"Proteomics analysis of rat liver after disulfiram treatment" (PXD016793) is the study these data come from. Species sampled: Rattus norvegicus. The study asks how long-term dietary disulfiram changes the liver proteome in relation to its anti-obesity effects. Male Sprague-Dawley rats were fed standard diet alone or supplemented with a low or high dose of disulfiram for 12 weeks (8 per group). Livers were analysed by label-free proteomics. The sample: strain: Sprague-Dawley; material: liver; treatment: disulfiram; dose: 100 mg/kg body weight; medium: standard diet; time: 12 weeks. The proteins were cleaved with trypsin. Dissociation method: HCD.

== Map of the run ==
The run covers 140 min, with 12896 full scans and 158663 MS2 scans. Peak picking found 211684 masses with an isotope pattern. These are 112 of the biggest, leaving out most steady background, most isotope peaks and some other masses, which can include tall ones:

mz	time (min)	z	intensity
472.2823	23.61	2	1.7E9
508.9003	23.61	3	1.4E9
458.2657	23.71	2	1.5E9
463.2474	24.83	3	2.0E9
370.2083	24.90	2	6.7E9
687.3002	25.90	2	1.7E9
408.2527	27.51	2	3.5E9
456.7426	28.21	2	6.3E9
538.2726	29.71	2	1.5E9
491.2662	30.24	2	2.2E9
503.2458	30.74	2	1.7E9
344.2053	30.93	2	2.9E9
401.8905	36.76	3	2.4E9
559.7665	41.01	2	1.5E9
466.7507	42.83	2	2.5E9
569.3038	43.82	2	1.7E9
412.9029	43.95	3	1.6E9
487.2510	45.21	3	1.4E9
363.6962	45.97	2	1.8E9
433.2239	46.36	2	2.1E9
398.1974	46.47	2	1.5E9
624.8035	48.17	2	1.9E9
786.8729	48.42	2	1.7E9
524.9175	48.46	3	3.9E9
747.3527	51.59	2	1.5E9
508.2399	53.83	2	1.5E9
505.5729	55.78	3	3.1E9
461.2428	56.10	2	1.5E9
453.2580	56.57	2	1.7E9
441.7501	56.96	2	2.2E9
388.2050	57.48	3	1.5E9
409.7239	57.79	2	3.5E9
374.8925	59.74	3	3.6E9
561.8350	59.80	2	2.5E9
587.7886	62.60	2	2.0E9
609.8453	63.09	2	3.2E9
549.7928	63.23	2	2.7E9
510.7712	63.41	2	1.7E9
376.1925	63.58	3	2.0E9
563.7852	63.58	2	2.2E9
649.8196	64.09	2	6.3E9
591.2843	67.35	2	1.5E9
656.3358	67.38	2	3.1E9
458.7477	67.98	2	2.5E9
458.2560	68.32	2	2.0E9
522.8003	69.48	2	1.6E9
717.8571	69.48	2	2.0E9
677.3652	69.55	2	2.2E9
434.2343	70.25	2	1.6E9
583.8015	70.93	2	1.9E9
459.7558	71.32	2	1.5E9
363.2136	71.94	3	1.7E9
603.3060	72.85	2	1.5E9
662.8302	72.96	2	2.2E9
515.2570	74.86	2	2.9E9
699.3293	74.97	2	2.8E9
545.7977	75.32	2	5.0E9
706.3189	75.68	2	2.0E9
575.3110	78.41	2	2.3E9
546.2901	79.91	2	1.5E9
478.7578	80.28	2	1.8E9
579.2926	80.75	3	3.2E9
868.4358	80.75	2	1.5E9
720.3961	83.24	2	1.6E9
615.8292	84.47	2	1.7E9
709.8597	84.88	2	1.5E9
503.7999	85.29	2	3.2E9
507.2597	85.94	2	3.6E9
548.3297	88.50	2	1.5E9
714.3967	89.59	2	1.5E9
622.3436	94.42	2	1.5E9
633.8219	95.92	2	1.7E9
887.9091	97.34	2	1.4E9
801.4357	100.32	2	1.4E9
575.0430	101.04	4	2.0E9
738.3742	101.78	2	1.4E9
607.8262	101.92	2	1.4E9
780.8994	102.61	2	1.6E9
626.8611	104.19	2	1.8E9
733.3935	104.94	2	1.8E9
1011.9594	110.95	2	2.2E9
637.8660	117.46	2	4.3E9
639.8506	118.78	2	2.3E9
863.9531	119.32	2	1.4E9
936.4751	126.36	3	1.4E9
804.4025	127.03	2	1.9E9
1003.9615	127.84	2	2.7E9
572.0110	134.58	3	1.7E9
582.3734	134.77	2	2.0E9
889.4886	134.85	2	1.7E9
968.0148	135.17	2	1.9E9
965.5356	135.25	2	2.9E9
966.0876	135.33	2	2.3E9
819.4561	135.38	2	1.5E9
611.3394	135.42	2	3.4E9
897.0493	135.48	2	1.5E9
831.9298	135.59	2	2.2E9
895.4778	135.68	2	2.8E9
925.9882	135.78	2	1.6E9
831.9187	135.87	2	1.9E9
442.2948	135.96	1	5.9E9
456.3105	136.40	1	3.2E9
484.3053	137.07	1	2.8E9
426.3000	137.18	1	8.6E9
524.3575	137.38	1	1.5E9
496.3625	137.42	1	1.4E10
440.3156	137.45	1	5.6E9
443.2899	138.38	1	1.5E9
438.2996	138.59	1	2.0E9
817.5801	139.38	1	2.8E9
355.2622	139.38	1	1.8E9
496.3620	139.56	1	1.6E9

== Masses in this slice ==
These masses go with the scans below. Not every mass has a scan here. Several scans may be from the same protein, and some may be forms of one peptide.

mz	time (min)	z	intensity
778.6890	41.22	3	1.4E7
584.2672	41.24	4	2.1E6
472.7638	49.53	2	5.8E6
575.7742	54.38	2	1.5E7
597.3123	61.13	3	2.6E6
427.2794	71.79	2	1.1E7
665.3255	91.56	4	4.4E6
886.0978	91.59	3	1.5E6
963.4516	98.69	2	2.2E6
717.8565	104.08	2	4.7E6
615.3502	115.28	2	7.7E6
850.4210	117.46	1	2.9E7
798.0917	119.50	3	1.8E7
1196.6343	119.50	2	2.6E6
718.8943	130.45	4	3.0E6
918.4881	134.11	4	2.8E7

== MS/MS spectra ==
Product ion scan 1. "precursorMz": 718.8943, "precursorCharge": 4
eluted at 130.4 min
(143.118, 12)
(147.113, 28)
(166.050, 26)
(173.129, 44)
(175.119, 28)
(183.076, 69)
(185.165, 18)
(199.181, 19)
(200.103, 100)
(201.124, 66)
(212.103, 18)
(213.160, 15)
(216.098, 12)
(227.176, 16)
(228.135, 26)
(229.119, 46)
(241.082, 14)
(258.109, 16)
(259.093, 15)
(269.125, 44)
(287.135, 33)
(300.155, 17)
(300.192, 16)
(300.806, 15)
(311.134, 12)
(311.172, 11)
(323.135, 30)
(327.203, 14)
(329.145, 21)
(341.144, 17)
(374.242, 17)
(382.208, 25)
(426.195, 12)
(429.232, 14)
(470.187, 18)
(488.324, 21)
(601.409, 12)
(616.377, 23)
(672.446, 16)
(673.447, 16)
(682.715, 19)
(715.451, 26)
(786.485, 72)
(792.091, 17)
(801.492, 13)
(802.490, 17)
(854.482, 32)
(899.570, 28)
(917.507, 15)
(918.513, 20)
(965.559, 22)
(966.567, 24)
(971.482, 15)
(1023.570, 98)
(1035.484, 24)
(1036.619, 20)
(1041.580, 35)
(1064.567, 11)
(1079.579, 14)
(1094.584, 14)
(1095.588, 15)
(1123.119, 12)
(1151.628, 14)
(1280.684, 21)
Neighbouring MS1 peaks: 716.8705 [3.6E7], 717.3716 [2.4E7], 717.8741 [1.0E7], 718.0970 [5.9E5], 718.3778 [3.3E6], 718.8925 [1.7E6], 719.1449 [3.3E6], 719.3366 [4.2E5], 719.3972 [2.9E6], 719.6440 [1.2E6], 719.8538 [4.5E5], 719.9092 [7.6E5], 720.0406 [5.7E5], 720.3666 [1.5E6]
Ion assignments: y1 +R at 175.12, y4 +SLI at 488.32, y5 +Q at 616.38, y6 +V at 715.45, y7 +A at 786.49, y8 +L at 899.57, y9 +H at 1036.62, y11 +ED at 1280.68, y18++ at 1023.57, y18+++ at 682.72, y20++ +AQ at 1123.12, y21+++ +E at 792.09, b2 +AQ at 200.10, b3 +S at 287.14, b2-NH3 at 183.08, b3-H2O at 269.13, b4-H2O at 382.21, internal SL-CO at 173.13, internal LV-CO at 185.17, internal LI-CO at 199.18, internal SL at 201.12, internal PN at 212.10, internal LV at 213.16, internal QS at 216.10, internal LI at 227.18, internal VQ at 228.14, internal VE at 229.12, internal VEA at 300.16, internal SLV at 300.19, internal EAQ-H2O at 311.13, internal PNV at 311.17, internal EAQ at 329.15, internal EAQP at 426.20, internal SLVE at 429.23
Plausible peptides:
- AQSLVEAQPNVDKLVEDHLAVQSLIR (0.99)

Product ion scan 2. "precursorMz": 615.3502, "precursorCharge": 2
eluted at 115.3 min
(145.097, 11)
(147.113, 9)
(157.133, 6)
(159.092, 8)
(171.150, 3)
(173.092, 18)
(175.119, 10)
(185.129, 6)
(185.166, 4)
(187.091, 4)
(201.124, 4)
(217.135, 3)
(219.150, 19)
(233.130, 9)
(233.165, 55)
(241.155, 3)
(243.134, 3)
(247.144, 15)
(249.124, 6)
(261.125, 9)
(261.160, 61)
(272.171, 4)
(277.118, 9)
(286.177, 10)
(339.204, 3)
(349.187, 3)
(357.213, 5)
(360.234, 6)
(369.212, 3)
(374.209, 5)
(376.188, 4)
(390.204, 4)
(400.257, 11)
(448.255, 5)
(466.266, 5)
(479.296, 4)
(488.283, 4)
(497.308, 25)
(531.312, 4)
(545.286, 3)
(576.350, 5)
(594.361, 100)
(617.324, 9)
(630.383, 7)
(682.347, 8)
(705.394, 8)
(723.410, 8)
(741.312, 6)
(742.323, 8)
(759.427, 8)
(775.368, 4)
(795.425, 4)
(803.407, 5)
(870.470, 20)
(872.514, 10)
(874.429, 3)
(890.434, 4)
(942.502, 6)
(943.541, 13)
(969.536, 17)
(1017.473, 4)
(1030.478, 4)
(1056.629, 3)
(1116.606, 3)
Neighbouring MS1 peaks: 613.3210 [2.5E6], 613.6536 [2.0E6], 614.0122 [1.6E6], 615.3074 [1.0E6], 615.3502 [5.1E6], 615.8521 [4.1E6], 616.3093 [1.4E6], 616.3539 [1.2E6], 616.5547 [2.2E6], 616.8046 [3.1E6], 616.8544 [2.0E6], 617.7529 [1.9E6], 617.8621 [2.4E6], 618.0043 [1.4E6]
Ion assignments: y1 +K at 147.11, y4 +PGV at 400.26, y5 +P at 497.31, y6 +P at 594.36, y7 +E at 723.41, y8 +F at 870.47, y9 +V at 969.54, y10 +F at 1116.61, b2 +IF at 261.16, y3-NH3 at 286.18, y7-H2O at 705.39, a2 at 233.17, internal FV-CO at 219.15, internal FV at 247.14, internal FE-CO at 249.12, internal FE at 277.12, internal PPPG at 349.19, internal VFE at 376.19, internal PPPGV at 448.26
Plausible peptides:
- IFVFEPPPGVK (0.99)

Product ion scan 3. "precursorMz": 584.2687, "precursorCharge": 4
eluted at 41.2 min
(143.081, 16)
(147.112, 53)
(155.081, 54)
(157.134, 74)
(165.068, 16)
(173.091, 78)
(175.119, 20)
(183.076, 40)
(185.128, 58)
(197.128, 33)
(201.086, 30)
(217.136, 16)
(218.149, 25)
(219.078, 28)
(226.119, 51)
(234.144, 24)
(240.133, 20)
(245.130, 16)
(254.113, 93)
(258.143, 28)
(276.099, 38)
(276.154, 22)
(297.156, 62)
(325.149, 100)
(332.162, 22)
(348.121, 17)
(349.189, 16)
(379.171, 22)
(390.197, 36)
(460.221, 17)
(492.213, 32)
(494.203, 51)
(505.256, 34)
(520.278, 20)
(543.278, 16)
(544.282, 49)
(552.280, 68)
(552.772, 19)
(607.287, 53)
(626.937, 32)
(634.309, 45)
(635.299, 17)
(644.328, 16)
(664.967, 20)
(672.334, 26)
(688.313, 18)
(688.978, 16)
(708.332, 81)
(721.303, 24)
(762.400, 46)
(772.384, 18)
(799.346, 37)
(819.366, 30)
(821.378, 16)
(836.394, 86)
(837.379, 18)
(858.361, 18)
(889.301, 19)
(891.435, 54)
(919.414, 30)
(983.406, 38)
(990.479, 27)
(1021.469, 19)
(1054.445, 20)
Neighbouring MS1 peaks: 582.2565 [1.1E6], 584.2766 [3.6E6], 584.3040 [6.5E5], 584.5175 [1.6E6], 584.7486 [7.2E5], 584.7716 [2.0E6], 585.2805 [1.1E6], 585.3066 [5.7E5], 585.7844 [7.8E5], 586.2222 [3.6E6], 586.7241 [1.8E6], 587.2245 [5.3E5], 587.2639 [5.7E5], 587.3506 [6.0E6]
Ion assignments: y1 +K at 147.11, y2 +E at 276.15, y4 +TQ at 505.26, y5 +E at 634.31, y6 +K at 762.40, y7 +E at 891.44, y14++ at 799.35, y17+++ +GSH at 626.94, y19+++ +AL at 688.31, b2 +EA at 201.09, y2-H2O at 258.14, b2-H2O at 183.08, b3-H2O at 254.11, b4-H2O at 325.15, a2 at 173.09
Plausible peptides:
- EAAALGSHGSC[Carbamidomethyl]SSEVEKETQEK (0.90)
Looks chimeric with: IAM[Oxidation]QTLDM[Oxidation]GR, charge 2, m/z 584.28; its peaks: y1 at 175.12, b2 at 185.13, b3 at 332.16, y3 at 379.17, b4 at 460.22, y4 at 494.20, y5 at 607.29, y6 at 708.33, y7 at 836.39

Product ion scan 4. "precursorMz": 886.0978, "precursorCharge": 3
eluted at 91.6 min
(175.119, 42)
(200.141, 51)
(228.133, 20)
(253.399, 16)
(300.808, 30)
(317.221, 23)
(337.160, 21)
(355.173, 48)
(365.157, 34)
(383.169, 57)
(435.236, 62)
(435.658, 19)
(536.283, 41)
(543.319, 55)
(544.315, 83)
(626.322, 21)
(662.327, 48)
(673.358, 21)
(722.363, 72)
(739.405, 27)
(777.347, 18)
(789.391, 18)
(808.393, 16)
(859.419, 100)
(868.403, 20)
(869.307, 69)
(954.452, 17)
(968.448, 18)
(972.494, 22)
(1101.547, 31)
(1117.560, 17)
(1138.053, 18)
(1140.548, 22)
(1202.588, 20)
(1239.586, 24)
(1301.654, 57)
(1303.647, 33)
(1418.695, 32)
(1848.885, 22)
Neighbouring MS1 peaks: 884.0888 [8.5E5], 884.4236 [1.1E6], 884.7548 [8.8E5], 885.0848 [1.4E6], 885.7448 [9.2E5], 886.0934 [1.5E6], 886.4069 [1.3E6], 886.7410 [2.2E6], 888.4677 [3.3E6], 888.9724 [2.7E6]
Ion assignments: y1 +R at 175.12, y3 +PY at 435.24, y4 +T at 536.28, y5 +W at 722.36, y6 +H at 859.42, y7 +I at 972.49, y8 +E at 1101.55, y9 +T at 1202.59, y10 +T at 1303.65, y16 at 1848.89, b4 at 383.17, b8 at 808.39, b13 at 1239.59, b4-H2O at 365.16, a4 at 355.17, internal NL-CO at 200.14, internal NL at 228.13
Plausible peptides:
- GTSHPTNLGSSSLNTTEIHWTPYR (0.99)

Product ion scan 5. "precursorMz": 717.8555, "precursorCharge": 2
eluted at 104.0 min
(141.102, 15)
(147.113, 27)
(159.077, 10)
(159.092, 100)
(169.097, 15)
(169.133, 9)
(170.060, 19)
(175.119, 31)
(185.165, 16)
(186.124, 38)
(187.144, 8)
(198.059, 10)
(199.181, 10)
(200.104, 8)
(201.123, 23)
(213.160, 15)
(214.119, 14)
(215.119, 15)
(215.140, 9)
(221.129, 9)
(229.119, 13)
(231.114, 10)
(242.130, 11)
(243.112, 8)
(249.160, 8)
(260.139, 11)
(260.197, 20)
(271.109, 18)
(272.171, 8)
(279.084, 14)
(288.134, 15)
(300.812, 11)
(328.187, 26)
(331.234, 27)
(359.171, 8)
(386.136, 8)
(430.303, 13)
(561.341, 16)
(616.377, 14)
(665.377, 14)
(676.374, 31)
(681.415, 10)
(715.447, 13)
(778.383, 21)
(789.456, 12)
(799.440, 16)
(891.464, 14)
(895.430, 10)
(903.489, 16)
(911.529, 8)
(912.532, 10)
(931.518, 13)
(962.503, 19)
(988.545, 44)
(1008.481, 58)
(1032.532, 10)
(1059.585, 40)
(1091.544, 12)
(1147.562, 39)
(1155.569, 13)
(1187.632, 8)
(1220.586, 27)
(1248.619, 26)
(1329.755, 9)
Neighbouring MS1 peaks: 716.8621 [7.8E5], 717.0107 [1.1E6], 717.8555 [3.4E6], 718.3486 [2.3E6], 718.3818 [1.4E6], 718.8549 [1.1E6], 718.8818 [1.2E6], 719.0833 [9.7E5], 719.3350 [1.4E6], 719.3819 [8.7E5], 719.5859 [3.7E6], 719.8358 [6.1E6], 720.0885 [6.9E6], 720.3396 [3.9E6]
Ion assignments: y1 +K at 147.11, y2 +L at 260.20, y3 +A at 331.23, y4 +V at 430.30, y5 +M at 561.34, y6 +D at 676.37, y7 +I at 789.46, y8 +N at 903.49, y9 +E at 1032.53, y10 +D at 1147.56, y11 +T at 1248.62, b2 +WT at 288.13, a2 at 260.14, Imm-W at 159.09
Plausible peptides:
- WTDENIDMVALK (0.90)

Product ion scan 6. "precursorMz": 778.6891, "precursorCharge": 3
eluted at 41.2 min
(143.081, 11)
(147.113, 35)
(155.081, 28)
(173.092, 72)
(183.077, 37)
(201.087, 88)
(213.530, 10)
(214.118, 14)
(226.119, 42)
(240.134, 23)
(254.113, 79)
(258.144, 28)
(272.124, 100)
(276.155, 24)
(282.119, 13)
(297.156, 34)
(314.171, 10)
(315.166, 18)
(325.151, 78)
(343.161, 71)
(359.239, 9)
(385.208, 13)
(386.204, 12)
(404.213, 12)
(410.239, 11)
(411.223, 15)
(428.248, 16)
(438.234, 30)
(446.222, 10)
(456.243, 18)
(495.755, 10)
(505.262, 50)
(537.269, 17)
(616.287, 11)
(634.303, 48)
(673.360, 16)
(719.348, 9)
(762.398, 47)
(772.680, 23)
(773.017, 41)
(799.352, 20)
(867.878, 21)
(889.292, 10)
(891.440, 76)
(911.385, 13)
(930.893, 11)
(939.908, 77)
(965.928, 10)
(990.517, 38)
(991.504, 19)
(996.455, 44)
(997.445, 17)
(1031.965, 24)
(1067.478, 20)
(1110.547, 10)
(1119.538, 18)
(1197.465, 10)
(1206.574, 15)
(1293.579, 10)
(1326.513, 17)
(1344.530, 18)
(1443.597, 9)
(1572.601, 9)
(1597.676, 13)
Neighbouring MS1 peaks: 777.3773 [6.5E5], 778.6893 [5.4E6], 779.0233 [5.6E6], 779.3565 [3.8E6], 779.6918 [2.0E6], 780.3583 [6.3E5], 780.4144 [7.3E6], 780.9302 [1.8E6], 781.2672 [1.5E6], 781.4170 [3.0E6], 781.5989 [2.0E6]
The same neutral mass as scan 3, at another charge and at about the same time. Recurring here: scan 3's b2, y1, y2, y4, y5, y6, y7 and y14++.
Ion assignments: y1 +K at 147.11, y2 +E at 276.16, y3 +Q at 404.21, y4 +T at 505.26, y5 +E at 634.30, y6 +K at 762.40, y7 +E at 891.44, y7++ at 446.22, y8 +V at 990.52, y8++ at 495.76, y9 +E at 1119.54, y10 +S at 1206.57, y14 at 1597.68, y14++ at 799.35, y15++ +H at 867.88, y16++ +S at 911.39, y17++ +G at 939.91, y18++ +L at 996.46, y19++ +A at 1031.97, y20++ +A at 1067.48, b2 +EA at 201.09, b3 +A at 272.12, b4 +A at 343.16, b5 +L at 456.24, b14 at 1344.53, b15 +V at 1443.60, b19++ at 965.93, y2-H2O at 258.14, y3-H2O at 386.20, y5-H2O at 616.29, y17-H2O++ at 930.89, b2-H2O at 183.08, b3-H2O at 254.11, b4-H2O at 325.15, b5-H2O at 438.23, b8-H2O at 719.35, b14-H2O at 1326.51, a2 at 173.09, a4 at 315.17, a5 at 428.25, p-H2O+++ at 772.68, p-NH3+++ at 773.02, internal AA at 143.08, internal AAA at 214.12, internal GSH at 282.12
Plausible peptides:
- EAAALGSHGSC[Carbamidomethyl]SSEVEKETQEK (0.99)

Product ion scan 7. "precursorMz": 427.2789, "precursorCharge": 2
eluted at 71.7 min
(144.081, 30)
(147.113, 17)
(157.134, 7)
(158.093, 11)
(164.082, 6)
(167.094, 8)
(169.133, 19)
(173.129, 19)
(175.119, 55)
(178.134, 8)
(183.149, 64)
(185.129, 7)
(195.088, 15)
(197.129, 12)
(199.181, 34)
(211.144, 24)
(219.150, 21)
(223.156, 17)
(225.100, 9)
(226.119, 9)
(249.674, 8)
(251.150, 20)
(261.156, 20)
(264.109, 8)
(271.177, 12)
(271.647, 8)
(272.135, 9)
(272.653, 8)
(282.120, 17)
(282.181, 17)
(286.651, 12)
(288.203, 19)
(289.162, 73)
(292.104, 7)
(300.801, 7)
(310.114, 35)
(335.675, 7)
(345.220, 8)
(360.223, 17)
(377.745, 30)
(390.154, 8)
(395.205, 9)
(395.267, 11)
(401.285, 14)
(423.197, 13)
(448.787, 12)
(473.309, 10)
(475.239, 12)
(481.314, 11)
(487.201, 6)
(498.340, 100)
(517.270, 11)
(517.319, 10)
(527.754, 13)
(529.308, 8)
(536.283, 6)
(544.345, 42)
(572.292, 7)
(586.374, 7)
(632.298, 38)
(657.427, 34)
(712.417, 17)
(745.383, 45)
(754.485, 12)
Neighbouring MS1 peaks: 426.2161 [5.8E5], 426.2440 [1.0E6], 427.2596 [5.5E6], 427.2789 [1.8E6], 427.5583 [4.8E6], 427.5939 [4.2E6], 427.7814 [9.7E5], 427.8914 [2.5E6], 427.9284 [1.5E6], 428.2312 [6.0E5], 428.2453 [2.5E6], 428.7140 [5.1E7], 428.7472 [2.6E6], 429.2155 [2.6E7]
Ion assignments: y1 +K at 147.11, y2 +N at 261.16, y3 +V at 360.22, y4 +I at 473.31, y5 +A at 544.35, y6 +L at 657.43, y7 +P at 754.49, y7++ at 377.75, b2 +VP at 197.13, a2 at 169.13
Plausible peptides:
- VPLAIVNK (0.98)
Looks chimeric with: IHHSPPLPILR, charge 3, m/z 427.26; its peaks: y1 at 175.12, b2 at 251.15, y2 at 288.20, y3 at 401.29, b4 at 475.24, y4 at 498.34, b5 at 572.29

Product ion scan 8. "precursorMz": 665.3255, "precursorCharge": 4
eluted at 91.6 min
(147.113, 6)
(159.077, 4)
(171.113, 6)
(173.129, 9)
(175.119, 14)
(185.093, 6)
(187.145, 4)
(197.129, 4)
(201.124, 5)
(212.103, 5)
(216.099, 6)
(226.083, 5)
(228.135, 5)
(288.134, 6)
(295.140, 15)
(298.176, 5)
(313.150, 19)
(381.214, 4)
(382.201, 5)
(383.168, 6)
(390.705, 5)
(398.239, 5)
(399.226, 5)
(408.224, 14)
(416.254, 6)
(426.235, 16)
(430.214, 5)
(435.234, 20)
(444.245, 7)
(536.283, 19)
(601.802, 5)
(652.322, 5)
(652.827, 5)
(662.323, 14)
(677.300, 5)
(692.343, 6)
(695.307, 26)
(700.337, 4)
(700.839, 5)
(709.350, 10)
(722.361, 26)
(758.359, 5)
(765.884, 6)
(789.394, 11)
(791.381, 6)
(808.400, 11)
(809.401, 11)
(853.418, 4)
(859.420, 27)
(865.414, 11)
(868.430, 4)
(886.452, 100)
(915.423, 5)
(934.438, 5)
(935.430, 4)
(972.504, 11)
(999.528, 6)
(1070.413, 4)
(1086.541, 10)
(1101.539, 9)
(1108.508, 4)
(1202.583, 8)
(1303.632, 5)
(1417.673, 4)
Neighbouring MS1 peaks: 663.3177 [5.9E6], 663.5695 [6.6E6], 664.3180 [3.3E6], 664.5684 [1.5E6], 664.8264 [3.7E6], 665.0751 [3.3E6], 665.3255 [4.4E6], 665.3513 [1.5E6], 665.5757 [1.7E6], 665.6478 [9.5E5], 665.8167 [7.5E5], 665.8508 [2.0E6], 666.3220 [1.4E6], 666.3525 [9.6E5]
Ion assignments: y1 +R at 175.12, y3 +PY at 435.23, y4 +T at 536.28, y5 +W at 722.36, y6 +H at 859.42, y6++ at 430.21, y7 +I at 972.50, y8 +E at 1101.54, y9 +T at 1202.58, y9++ at 601.80, y10 +T at 1303.63, y10++ at 652.32, y11 +N at 1417.67, y11++ at 709.35, y12++ +L at 765.88, y13++ +S at 809.40, b2 +GT at 159.08, b4 +SH at 383.17, b7 +PTN at 695.31, b8 +L at 808.40, b9 +G at 865.41, y11-H2O++ at 700.34, y11-NH3++ at 700.84, b7-H2O at 677.30, b8-NH3 at 791.38, b10-H2O at 934.44, b10-NH3 at 935.43, b12-H2O at 1108.51, internal LG at 171.11, internal SL-CO at 173.13, internal SL at 201.12, internal TN at 216.10, internal NL at 228.14, internal WT at 288.13, internal PTN-H2O at 295.14, internal PTN at 313.15, internal PTNL at 426.24, y10++ M+1 at 652.83
Plausible peptides:
- GTSHPTNLGSSSLNTTEIHWTPYR at M+2 (0.99)

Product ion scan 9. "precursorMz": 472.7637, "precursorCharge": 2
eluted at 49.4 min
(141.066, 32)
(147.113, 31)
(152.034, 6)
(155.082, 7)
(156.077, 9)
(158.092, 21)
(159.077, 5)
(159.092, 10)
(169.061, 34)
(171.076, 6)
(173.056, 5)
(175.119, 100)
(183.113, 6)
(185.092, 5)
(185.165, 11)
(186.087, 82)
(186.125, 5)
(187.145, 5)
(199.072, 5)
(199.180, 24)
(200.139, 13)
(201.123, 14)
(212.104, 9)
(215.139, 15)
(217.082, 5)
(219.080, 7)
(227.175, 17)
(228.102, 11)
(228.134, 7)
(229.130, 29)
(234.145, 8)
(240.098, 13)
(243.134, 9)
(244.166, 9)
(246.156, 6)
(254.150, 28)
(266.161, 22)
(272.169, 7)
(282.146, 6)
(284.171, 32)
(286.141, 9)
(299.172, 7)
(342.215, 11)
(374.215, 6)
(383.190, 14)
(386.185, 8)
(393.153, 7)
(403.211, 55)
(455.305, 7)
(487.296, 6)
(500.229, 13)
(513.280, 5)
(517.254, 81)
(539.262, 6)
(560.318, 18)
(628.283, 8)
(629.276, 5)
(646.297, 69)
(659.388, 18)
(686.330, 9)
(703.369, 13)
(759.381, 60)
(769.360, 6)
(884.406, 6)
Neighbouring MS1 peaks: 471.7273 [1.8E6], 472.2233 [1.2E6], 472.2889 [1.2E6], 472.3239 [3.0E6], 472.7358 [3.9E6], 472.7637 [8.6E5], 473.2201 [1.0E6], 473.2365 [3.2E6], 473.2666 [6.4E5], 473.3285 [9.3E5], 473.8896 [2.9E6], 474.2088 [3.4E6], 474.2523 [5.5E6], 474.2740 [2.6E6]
Ion assignments: y1 +K at 147.11, y2 +H at 284.17, y4 +YI at 560.32, y5 +V at 659.39, b2 +GD at 173.06, b3 +I at 286.14, y2-H2O at 266.16
Plausible peptides:
- GDIVYIHK (0.65)

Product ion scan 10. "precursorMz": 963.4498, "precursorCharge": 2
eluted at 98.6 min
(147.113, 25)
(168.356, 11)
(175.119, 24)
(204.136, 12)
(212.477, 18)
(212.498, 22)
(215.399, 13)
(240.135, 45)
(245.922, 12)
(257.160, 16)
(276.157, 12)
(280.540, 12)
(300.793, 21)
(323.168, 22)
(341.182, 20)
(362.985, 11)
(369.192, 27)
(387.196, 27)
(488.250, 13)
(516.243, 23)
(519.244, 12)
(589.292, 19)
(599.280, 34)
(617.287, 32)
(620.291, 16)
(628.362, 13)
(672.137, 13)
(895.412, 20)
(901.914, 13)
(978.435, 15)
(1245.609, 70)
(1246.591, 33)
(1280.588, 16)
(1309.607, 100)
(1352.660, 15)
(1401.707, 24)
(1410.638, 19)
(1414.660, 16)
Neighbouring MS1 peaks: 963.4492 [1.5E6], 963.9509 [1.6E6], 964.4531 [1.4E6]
Ion assignments: y1 +K at 147.11, y2 +E at 276.16, y4 +NE at 519.24, y5 +T at 620.29, y7 +QF at 895.41, y11 at 1309.61, y12 +T at 1410.64, b2 +[Gln->pyro-Glu]-QK at 240.14, b3 +F at 387.20, b4 +E at 516.24, b5 +T at 617.29, y11-CH4SO at 1245.61, b3-H2O at 369.19, b5-H2O at 599.28, a4 at 488.25
Plausible peptides:
- [Gln->pyro-Glu]-QKFETPGIM[Oxidation]QFTNEEK (0.99)

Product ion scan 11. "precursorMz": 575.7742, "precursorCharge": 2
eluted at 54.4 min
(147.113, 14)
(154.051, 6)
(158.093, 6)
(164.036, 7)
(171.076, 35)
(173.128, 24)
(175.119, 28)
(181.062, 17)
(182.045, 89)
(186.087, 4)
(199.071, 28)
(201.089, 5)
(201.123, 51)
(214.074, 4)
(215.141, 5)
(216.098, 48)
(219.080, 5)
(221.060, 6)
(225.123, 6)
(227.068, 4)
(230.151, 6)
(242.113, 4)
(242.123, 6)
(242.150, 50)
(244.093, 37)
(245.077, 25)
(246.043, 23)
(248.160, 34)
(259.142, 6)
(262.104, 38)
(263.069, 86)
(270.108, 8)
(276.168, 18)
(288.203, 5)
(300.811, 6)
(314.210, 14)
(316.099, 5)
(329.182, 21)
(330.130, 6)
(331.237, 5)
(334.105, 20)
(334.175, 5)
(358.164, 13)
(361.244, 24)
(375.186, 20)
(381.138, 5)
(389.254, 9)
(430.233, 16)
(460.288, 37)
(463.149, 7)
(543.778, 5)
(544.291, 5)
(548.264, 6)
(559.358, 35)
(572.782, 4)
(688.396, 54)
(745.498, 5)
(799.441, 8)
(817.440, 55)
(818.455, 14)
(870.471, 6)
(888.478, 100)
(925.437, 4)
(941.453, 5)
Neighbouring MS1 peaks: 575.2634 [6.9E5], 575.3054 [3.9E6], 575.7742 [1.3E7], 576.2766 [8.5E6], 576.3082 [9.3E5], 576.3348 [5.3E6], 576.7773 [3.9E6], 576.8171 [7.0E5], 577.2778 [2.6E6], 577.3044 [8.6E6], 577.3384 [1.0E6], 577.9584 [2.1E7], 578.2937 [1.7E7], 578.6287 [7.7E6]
Ion assignments: y1 +R at 175.12, y2 +T at 276.17, y3 +I at 389.25, y4 +A at 460.29, y5 +V at 559.36, y6 +E at 688.40, y7 +E at 817.44, y8 +A at 888.48, b2 +DM[Oxidation] at 263.07, b3 +A at 334.11, b4 +E at 463.15, y1-NH3 at 158.09, y2-NH3 at 259.14, y8-H2O at 870.47, b2-CH4SO at 199.07, b3-CH4SO at 270.11, b3-H2O at 316.10, p-CH4SO++ at 543.78, internal AEE at 330.13
Plausible peptides:
- DM[Oxidation]AEEVAITR (0.99)

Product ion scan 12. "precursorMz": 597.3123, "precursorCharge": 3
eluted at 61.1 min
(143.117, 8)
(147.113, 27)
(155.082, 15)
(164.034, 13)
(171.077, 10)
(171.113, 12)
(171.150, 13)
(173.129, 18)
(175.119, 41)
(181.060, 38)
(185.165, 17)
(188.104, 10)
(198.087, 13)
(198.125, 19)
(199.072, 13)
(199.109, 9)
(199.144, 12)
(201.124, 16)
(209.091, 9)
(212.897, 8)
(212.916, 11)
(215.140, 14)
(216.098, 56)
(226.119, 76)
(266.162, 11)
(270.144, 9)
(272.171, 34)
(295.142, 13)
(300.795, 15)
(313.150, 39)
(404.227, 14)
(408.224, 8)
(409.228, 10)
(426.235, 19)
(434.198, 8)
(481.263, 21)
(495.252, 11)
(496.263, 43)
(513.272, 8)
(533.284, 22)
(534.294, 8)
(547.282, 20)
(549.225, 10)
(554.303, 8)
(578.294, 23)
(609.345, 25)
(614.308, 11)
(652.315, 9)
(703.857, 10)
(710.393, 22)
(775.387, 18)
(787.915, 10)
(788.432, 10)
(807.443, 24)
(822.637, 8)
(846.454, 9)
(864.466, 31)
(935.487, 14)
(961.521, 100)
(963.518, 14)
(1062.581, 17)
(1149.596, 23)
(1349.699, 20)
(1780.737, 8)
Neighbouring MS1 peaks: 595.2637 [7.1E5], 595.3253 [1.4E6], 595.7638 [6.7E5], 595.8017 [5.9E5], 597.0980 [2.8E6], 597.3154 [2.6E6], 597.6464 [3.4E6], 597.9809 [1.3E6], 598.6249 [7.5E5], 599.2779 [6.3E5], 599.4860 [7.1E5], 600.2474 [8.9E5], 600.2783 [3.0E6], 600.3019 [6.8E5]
Ion assignments: y1 +R at 175.12, y2 +P at 272.17, y3 +H at 409.23, y4 +S at 496.26, y5 +L at 609.35, y6 +T at 710.39, y7 +P at 807.44, y7++ at 404.23, y8 +G at 864.47, y9 +P at 961.52, y9++ at 481.26, y11 +ST at 1149.60, y15++ at 787.92, b2 +SQ at 216.10, b3 +P at 313.15, y8-H2O at 846.45, b2-H2O at 198.09, b2-NH3 at 199.07, b3-H2O at 295.14, a2 at 188.10, internal PG at 155.08, internal TP-CO at 171.11, internal SL-CO at 173.13, internal QP-CO at 198.13, internal TP at 199.11, internal SL at 201.12, internal TL at 215.14, internal QP at 226.12, internal PQSL at 426.24
Plausible peptides:
- SQPQSLSTPGPTLSHPR (0.99)

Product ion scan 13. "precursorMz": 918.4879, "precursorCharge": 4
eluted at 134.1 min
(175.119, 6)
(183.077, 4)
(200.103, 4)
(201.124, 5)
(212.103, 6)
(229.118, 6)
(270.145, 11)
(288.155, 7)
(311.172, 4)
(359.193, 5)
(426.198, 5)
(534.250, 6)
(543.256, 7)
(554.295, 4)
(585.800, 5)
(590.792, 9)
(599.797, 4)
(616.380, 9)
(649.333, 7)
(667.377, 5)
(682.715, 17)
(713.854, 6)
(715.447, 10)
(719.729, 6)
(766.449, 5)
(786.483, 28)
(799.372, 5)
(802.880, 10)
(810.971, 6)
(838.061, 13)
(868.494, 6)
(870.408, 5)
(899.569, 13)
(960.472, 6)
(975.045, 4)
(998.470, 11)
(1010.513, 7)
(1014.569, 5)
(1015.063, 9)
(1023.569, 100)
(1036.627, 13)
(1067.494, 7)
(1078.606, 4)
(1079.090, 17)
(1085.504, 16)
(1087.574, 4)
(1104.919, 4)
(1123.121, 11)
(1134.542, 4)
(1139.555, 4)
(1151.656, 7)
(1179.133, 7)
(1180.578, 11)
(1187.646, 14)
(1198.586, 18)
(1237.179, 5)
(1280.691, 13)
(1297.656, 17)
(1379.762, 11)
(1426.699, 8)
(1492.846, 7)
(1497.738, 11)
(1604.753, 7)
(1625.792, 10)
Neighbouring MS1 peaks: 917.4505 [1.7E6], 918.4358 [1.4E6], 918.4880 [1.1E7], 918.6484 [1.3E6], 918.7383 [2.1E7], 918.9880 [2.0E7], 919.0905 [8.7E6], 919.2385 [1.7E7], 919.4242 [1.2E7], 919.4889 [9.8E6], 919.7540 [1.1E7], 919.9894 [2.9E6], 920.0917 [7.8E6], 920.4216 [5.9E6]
Against scan 1, this peptide measures about 798.37 Da heavier. The peaks in common include that scan's y6, y7, y8, y9, y11, y18++, y18+++ and y20++. Shifted by that mass: that scan's b2 to 998.47 (b10 here), b3 to 1085.50 (b11 here).
Ion assignments: y1 +R at 175.12, y5 at 616.38, y6 +V at 715.45, y7 +A at 786.48, y8 +L at 899.57, y9 +H at 1036.63, y10 +D at 1151.66, y11 +E at 1280.69, y12 +V at 1379.76, y13 +L at 1492.85, y14++ +K at 810.97, y15++ +D at 868.49, y17++ +NV at 975.05, y18++ +P at 1023.57, y18+++ at 682.72, y20++ +AQ at 1123.12, y21++ +E at 1187.65, y22++ +V at 1237.18, y30+++ at 1104.92, b3 +SSL at 288.16, b4 +A at 359.19, b8 at 799.37, b9 +A at 870.41, b10 +Q at 998.47, b11 +S at 1085.50, b11++ at 543.26, b12 +L at 1198.59, b12++ at 599.80, b13 +V at 1297.66, b13++ at 649.33, b14 +E at 1426.70, b14++ at 713.85, b15 +A at 1497.74, b16 +Q at 1625.79, y18-H2O++ at 1014.57, y18-NH3++ at 1015.06, y19-H2O++ at 1078.61, y19-NH3++ at 1079.09, y21-NH3++ at 1179.13, b3-H2O at 270.15, b11-H2O at 1067.49, b11-H2O++ at 534.25, b12-H2O at 1180.58, b12-H2O++ at 590.79, internal AQ at 200.10, internal SL at 201.12, internal PN at 212.10, internal VE at 229.12, internal PNV at 311.17, internal EAQP at 426.20, internal PNVDK at 554.30, internal PNVDKL at 667.38
Plausible peptides:
- SSLATMAHAQSLVEAQPNVDKLVEDHLAVQSLIR (0.99)

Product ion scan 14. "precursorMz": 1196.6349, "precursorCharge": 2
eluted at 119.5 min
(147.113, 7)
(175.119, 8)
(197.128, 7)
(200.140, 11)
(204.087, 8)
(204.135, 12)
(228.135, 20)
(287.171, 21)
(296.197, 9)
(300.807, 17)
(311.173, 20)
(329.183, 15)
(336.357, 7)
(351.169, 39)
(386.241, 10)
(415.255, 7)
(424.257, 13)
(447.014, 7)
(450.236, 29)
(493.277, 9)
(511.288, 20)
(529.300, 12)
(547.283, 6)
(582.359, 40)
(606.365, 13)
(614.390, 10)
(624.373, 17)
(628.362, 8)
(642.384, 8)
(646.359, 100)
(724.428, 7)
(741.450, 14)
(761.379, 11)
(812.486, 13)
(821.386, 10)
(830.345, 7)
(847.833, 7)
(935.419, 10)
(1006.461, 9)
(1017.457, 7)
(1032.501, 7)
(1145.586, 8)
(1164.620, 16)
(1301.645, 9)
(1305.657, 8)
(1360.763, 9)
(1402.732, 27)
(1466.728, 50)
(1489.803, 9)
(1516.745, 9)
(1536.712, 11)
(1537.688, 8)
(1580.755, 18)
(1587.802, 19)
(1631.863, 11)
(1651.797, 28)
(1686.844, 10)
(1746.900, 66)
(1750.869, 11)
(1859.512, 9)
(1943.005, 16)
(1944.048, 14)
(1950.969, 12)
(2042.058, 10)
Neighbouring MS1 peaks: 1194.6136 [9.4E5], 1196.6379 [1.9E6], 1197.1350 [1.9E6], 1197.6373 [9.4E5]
Ion assignments: y1 +K at 147.11, y2 +G at 204.14, y3 +M[Oxidation] at 351.17, y4 +V at 450.24, y6 +PV at 646.36, y7 +D at 761.38, y10 +EAA at 1032.50, y11 +L at 1145.59, y14 +PSH at 1466.73, y15 +N at 1580.76, y16 +A at 1651.80, y17 +V at 1750.87, y19 +SL at 1950.97, b2 +NI at 228.14, b3 +T at 329.18, b5 +LS at 529.30, b6 +L at 642.38, b7 +V at 741.45, b8 +A at 812.49, b13 at 1360.76, b14 +E at 1489.80, b16 +AA at 1631.86, b17 +D at 1746.90, b19 +PV at 1943.01, b20 +V at 2042.06, y3-CH4SO at 287.17, y4-CH4SO at 386.24, y6-CH4SO at 582.36, y14-CH4SO at 1402.73, y16-CH4SO at 1587.80, b3-H2O at 311.17, b4-H2O at 424.26, b5-H2O at 511.29, b6-H2O at 624.37, b7-NH3 at 724.43, a2 at 200.14, a6 at 614.39, internal PV at 197.13, internal PVV at 296.20, internal ITLS at 415.26
Plausible peptides:
- NITLSLVANPSHLEAADPVVM[Oxidation]GK (0.99)

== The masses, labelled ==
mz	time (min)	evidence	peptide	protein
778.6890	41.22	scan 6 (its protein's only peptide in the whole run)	EAAALGSHGSC[Carbamidomethyl]SSEVEKETQEK	Atp6v1g1 (rests on one peptide)
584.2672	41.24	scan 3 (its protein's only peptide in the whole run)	EAAALGSHGSC[Carbamidomethyl]SSEVEKETQEK	Atp6v1g1 (rests on one peptide)
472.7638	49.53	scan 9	GDIVYIHK (uncertain)	Sorbs3, if the peptide is right
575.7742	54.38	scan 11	DM[Oxidation]AEEVAITR	Ogdh
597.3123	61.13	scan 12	SQPQSLSTPGPTLSHPR	Sorbs3
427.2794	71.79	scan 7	VPLAIVNK	Dync1h1
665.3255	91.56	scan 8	GTSHPTNLGSSSLNTTEIHWTPYR at M+2	Sorbs3
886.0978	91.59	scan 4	GTSHPTNLGSSSLNTTEIHWTPYR	Sorbs3
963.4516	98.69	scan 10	[Gln->pyro-Glu]-QKFETPGIM[Oxidation]QFTNEEK	Ogdh
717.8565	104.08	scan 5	WTDENIDMVALK	Dync1h1
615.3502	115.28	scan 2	IFVFEPPPGVK	Dync1h1
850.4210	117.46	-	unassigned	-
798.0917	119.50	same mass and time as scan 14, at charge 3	NITLSLVANPSHLEAADPVVM[Oxidation]GK	Ogdh
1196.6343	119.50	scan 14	NITLSLVANPSHLEAADPVVM[Oxidation]GK	Ogdh
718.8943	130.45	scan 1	AQSLVEAQPNVDKLVEDHLAVQSLIR	Ogdh
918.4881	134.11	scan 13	SSLATMAHAQSLVEAQPNVDKLVEDHLAVQSLIR	Ogdh

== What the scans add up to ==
- Scans 1, 10, 11, 13 and 14: 5 peptides of 2-oxoglutarate dehydrogenase complex component E1 (Ogdh, Q5XI78). These scans cover residues 102-135, 236-251, 365-387 and 920-929 of its 1023 residues.
- Scans 2, 5 and 7: 3 peptides of Cytoplasmic dynein 1 heavy chain 1 (Dync1h1, P38650). These scans cover residues 758-765, 2843-2854 and 4142-4152 of its 4644 residues.
- Scans 4, 8 and 12: 2 peptides of Vinexin (Sorbs3, A6HTJ5). These scans cover residues 640-680 of its 733 residues. Scan 9 may belong here too.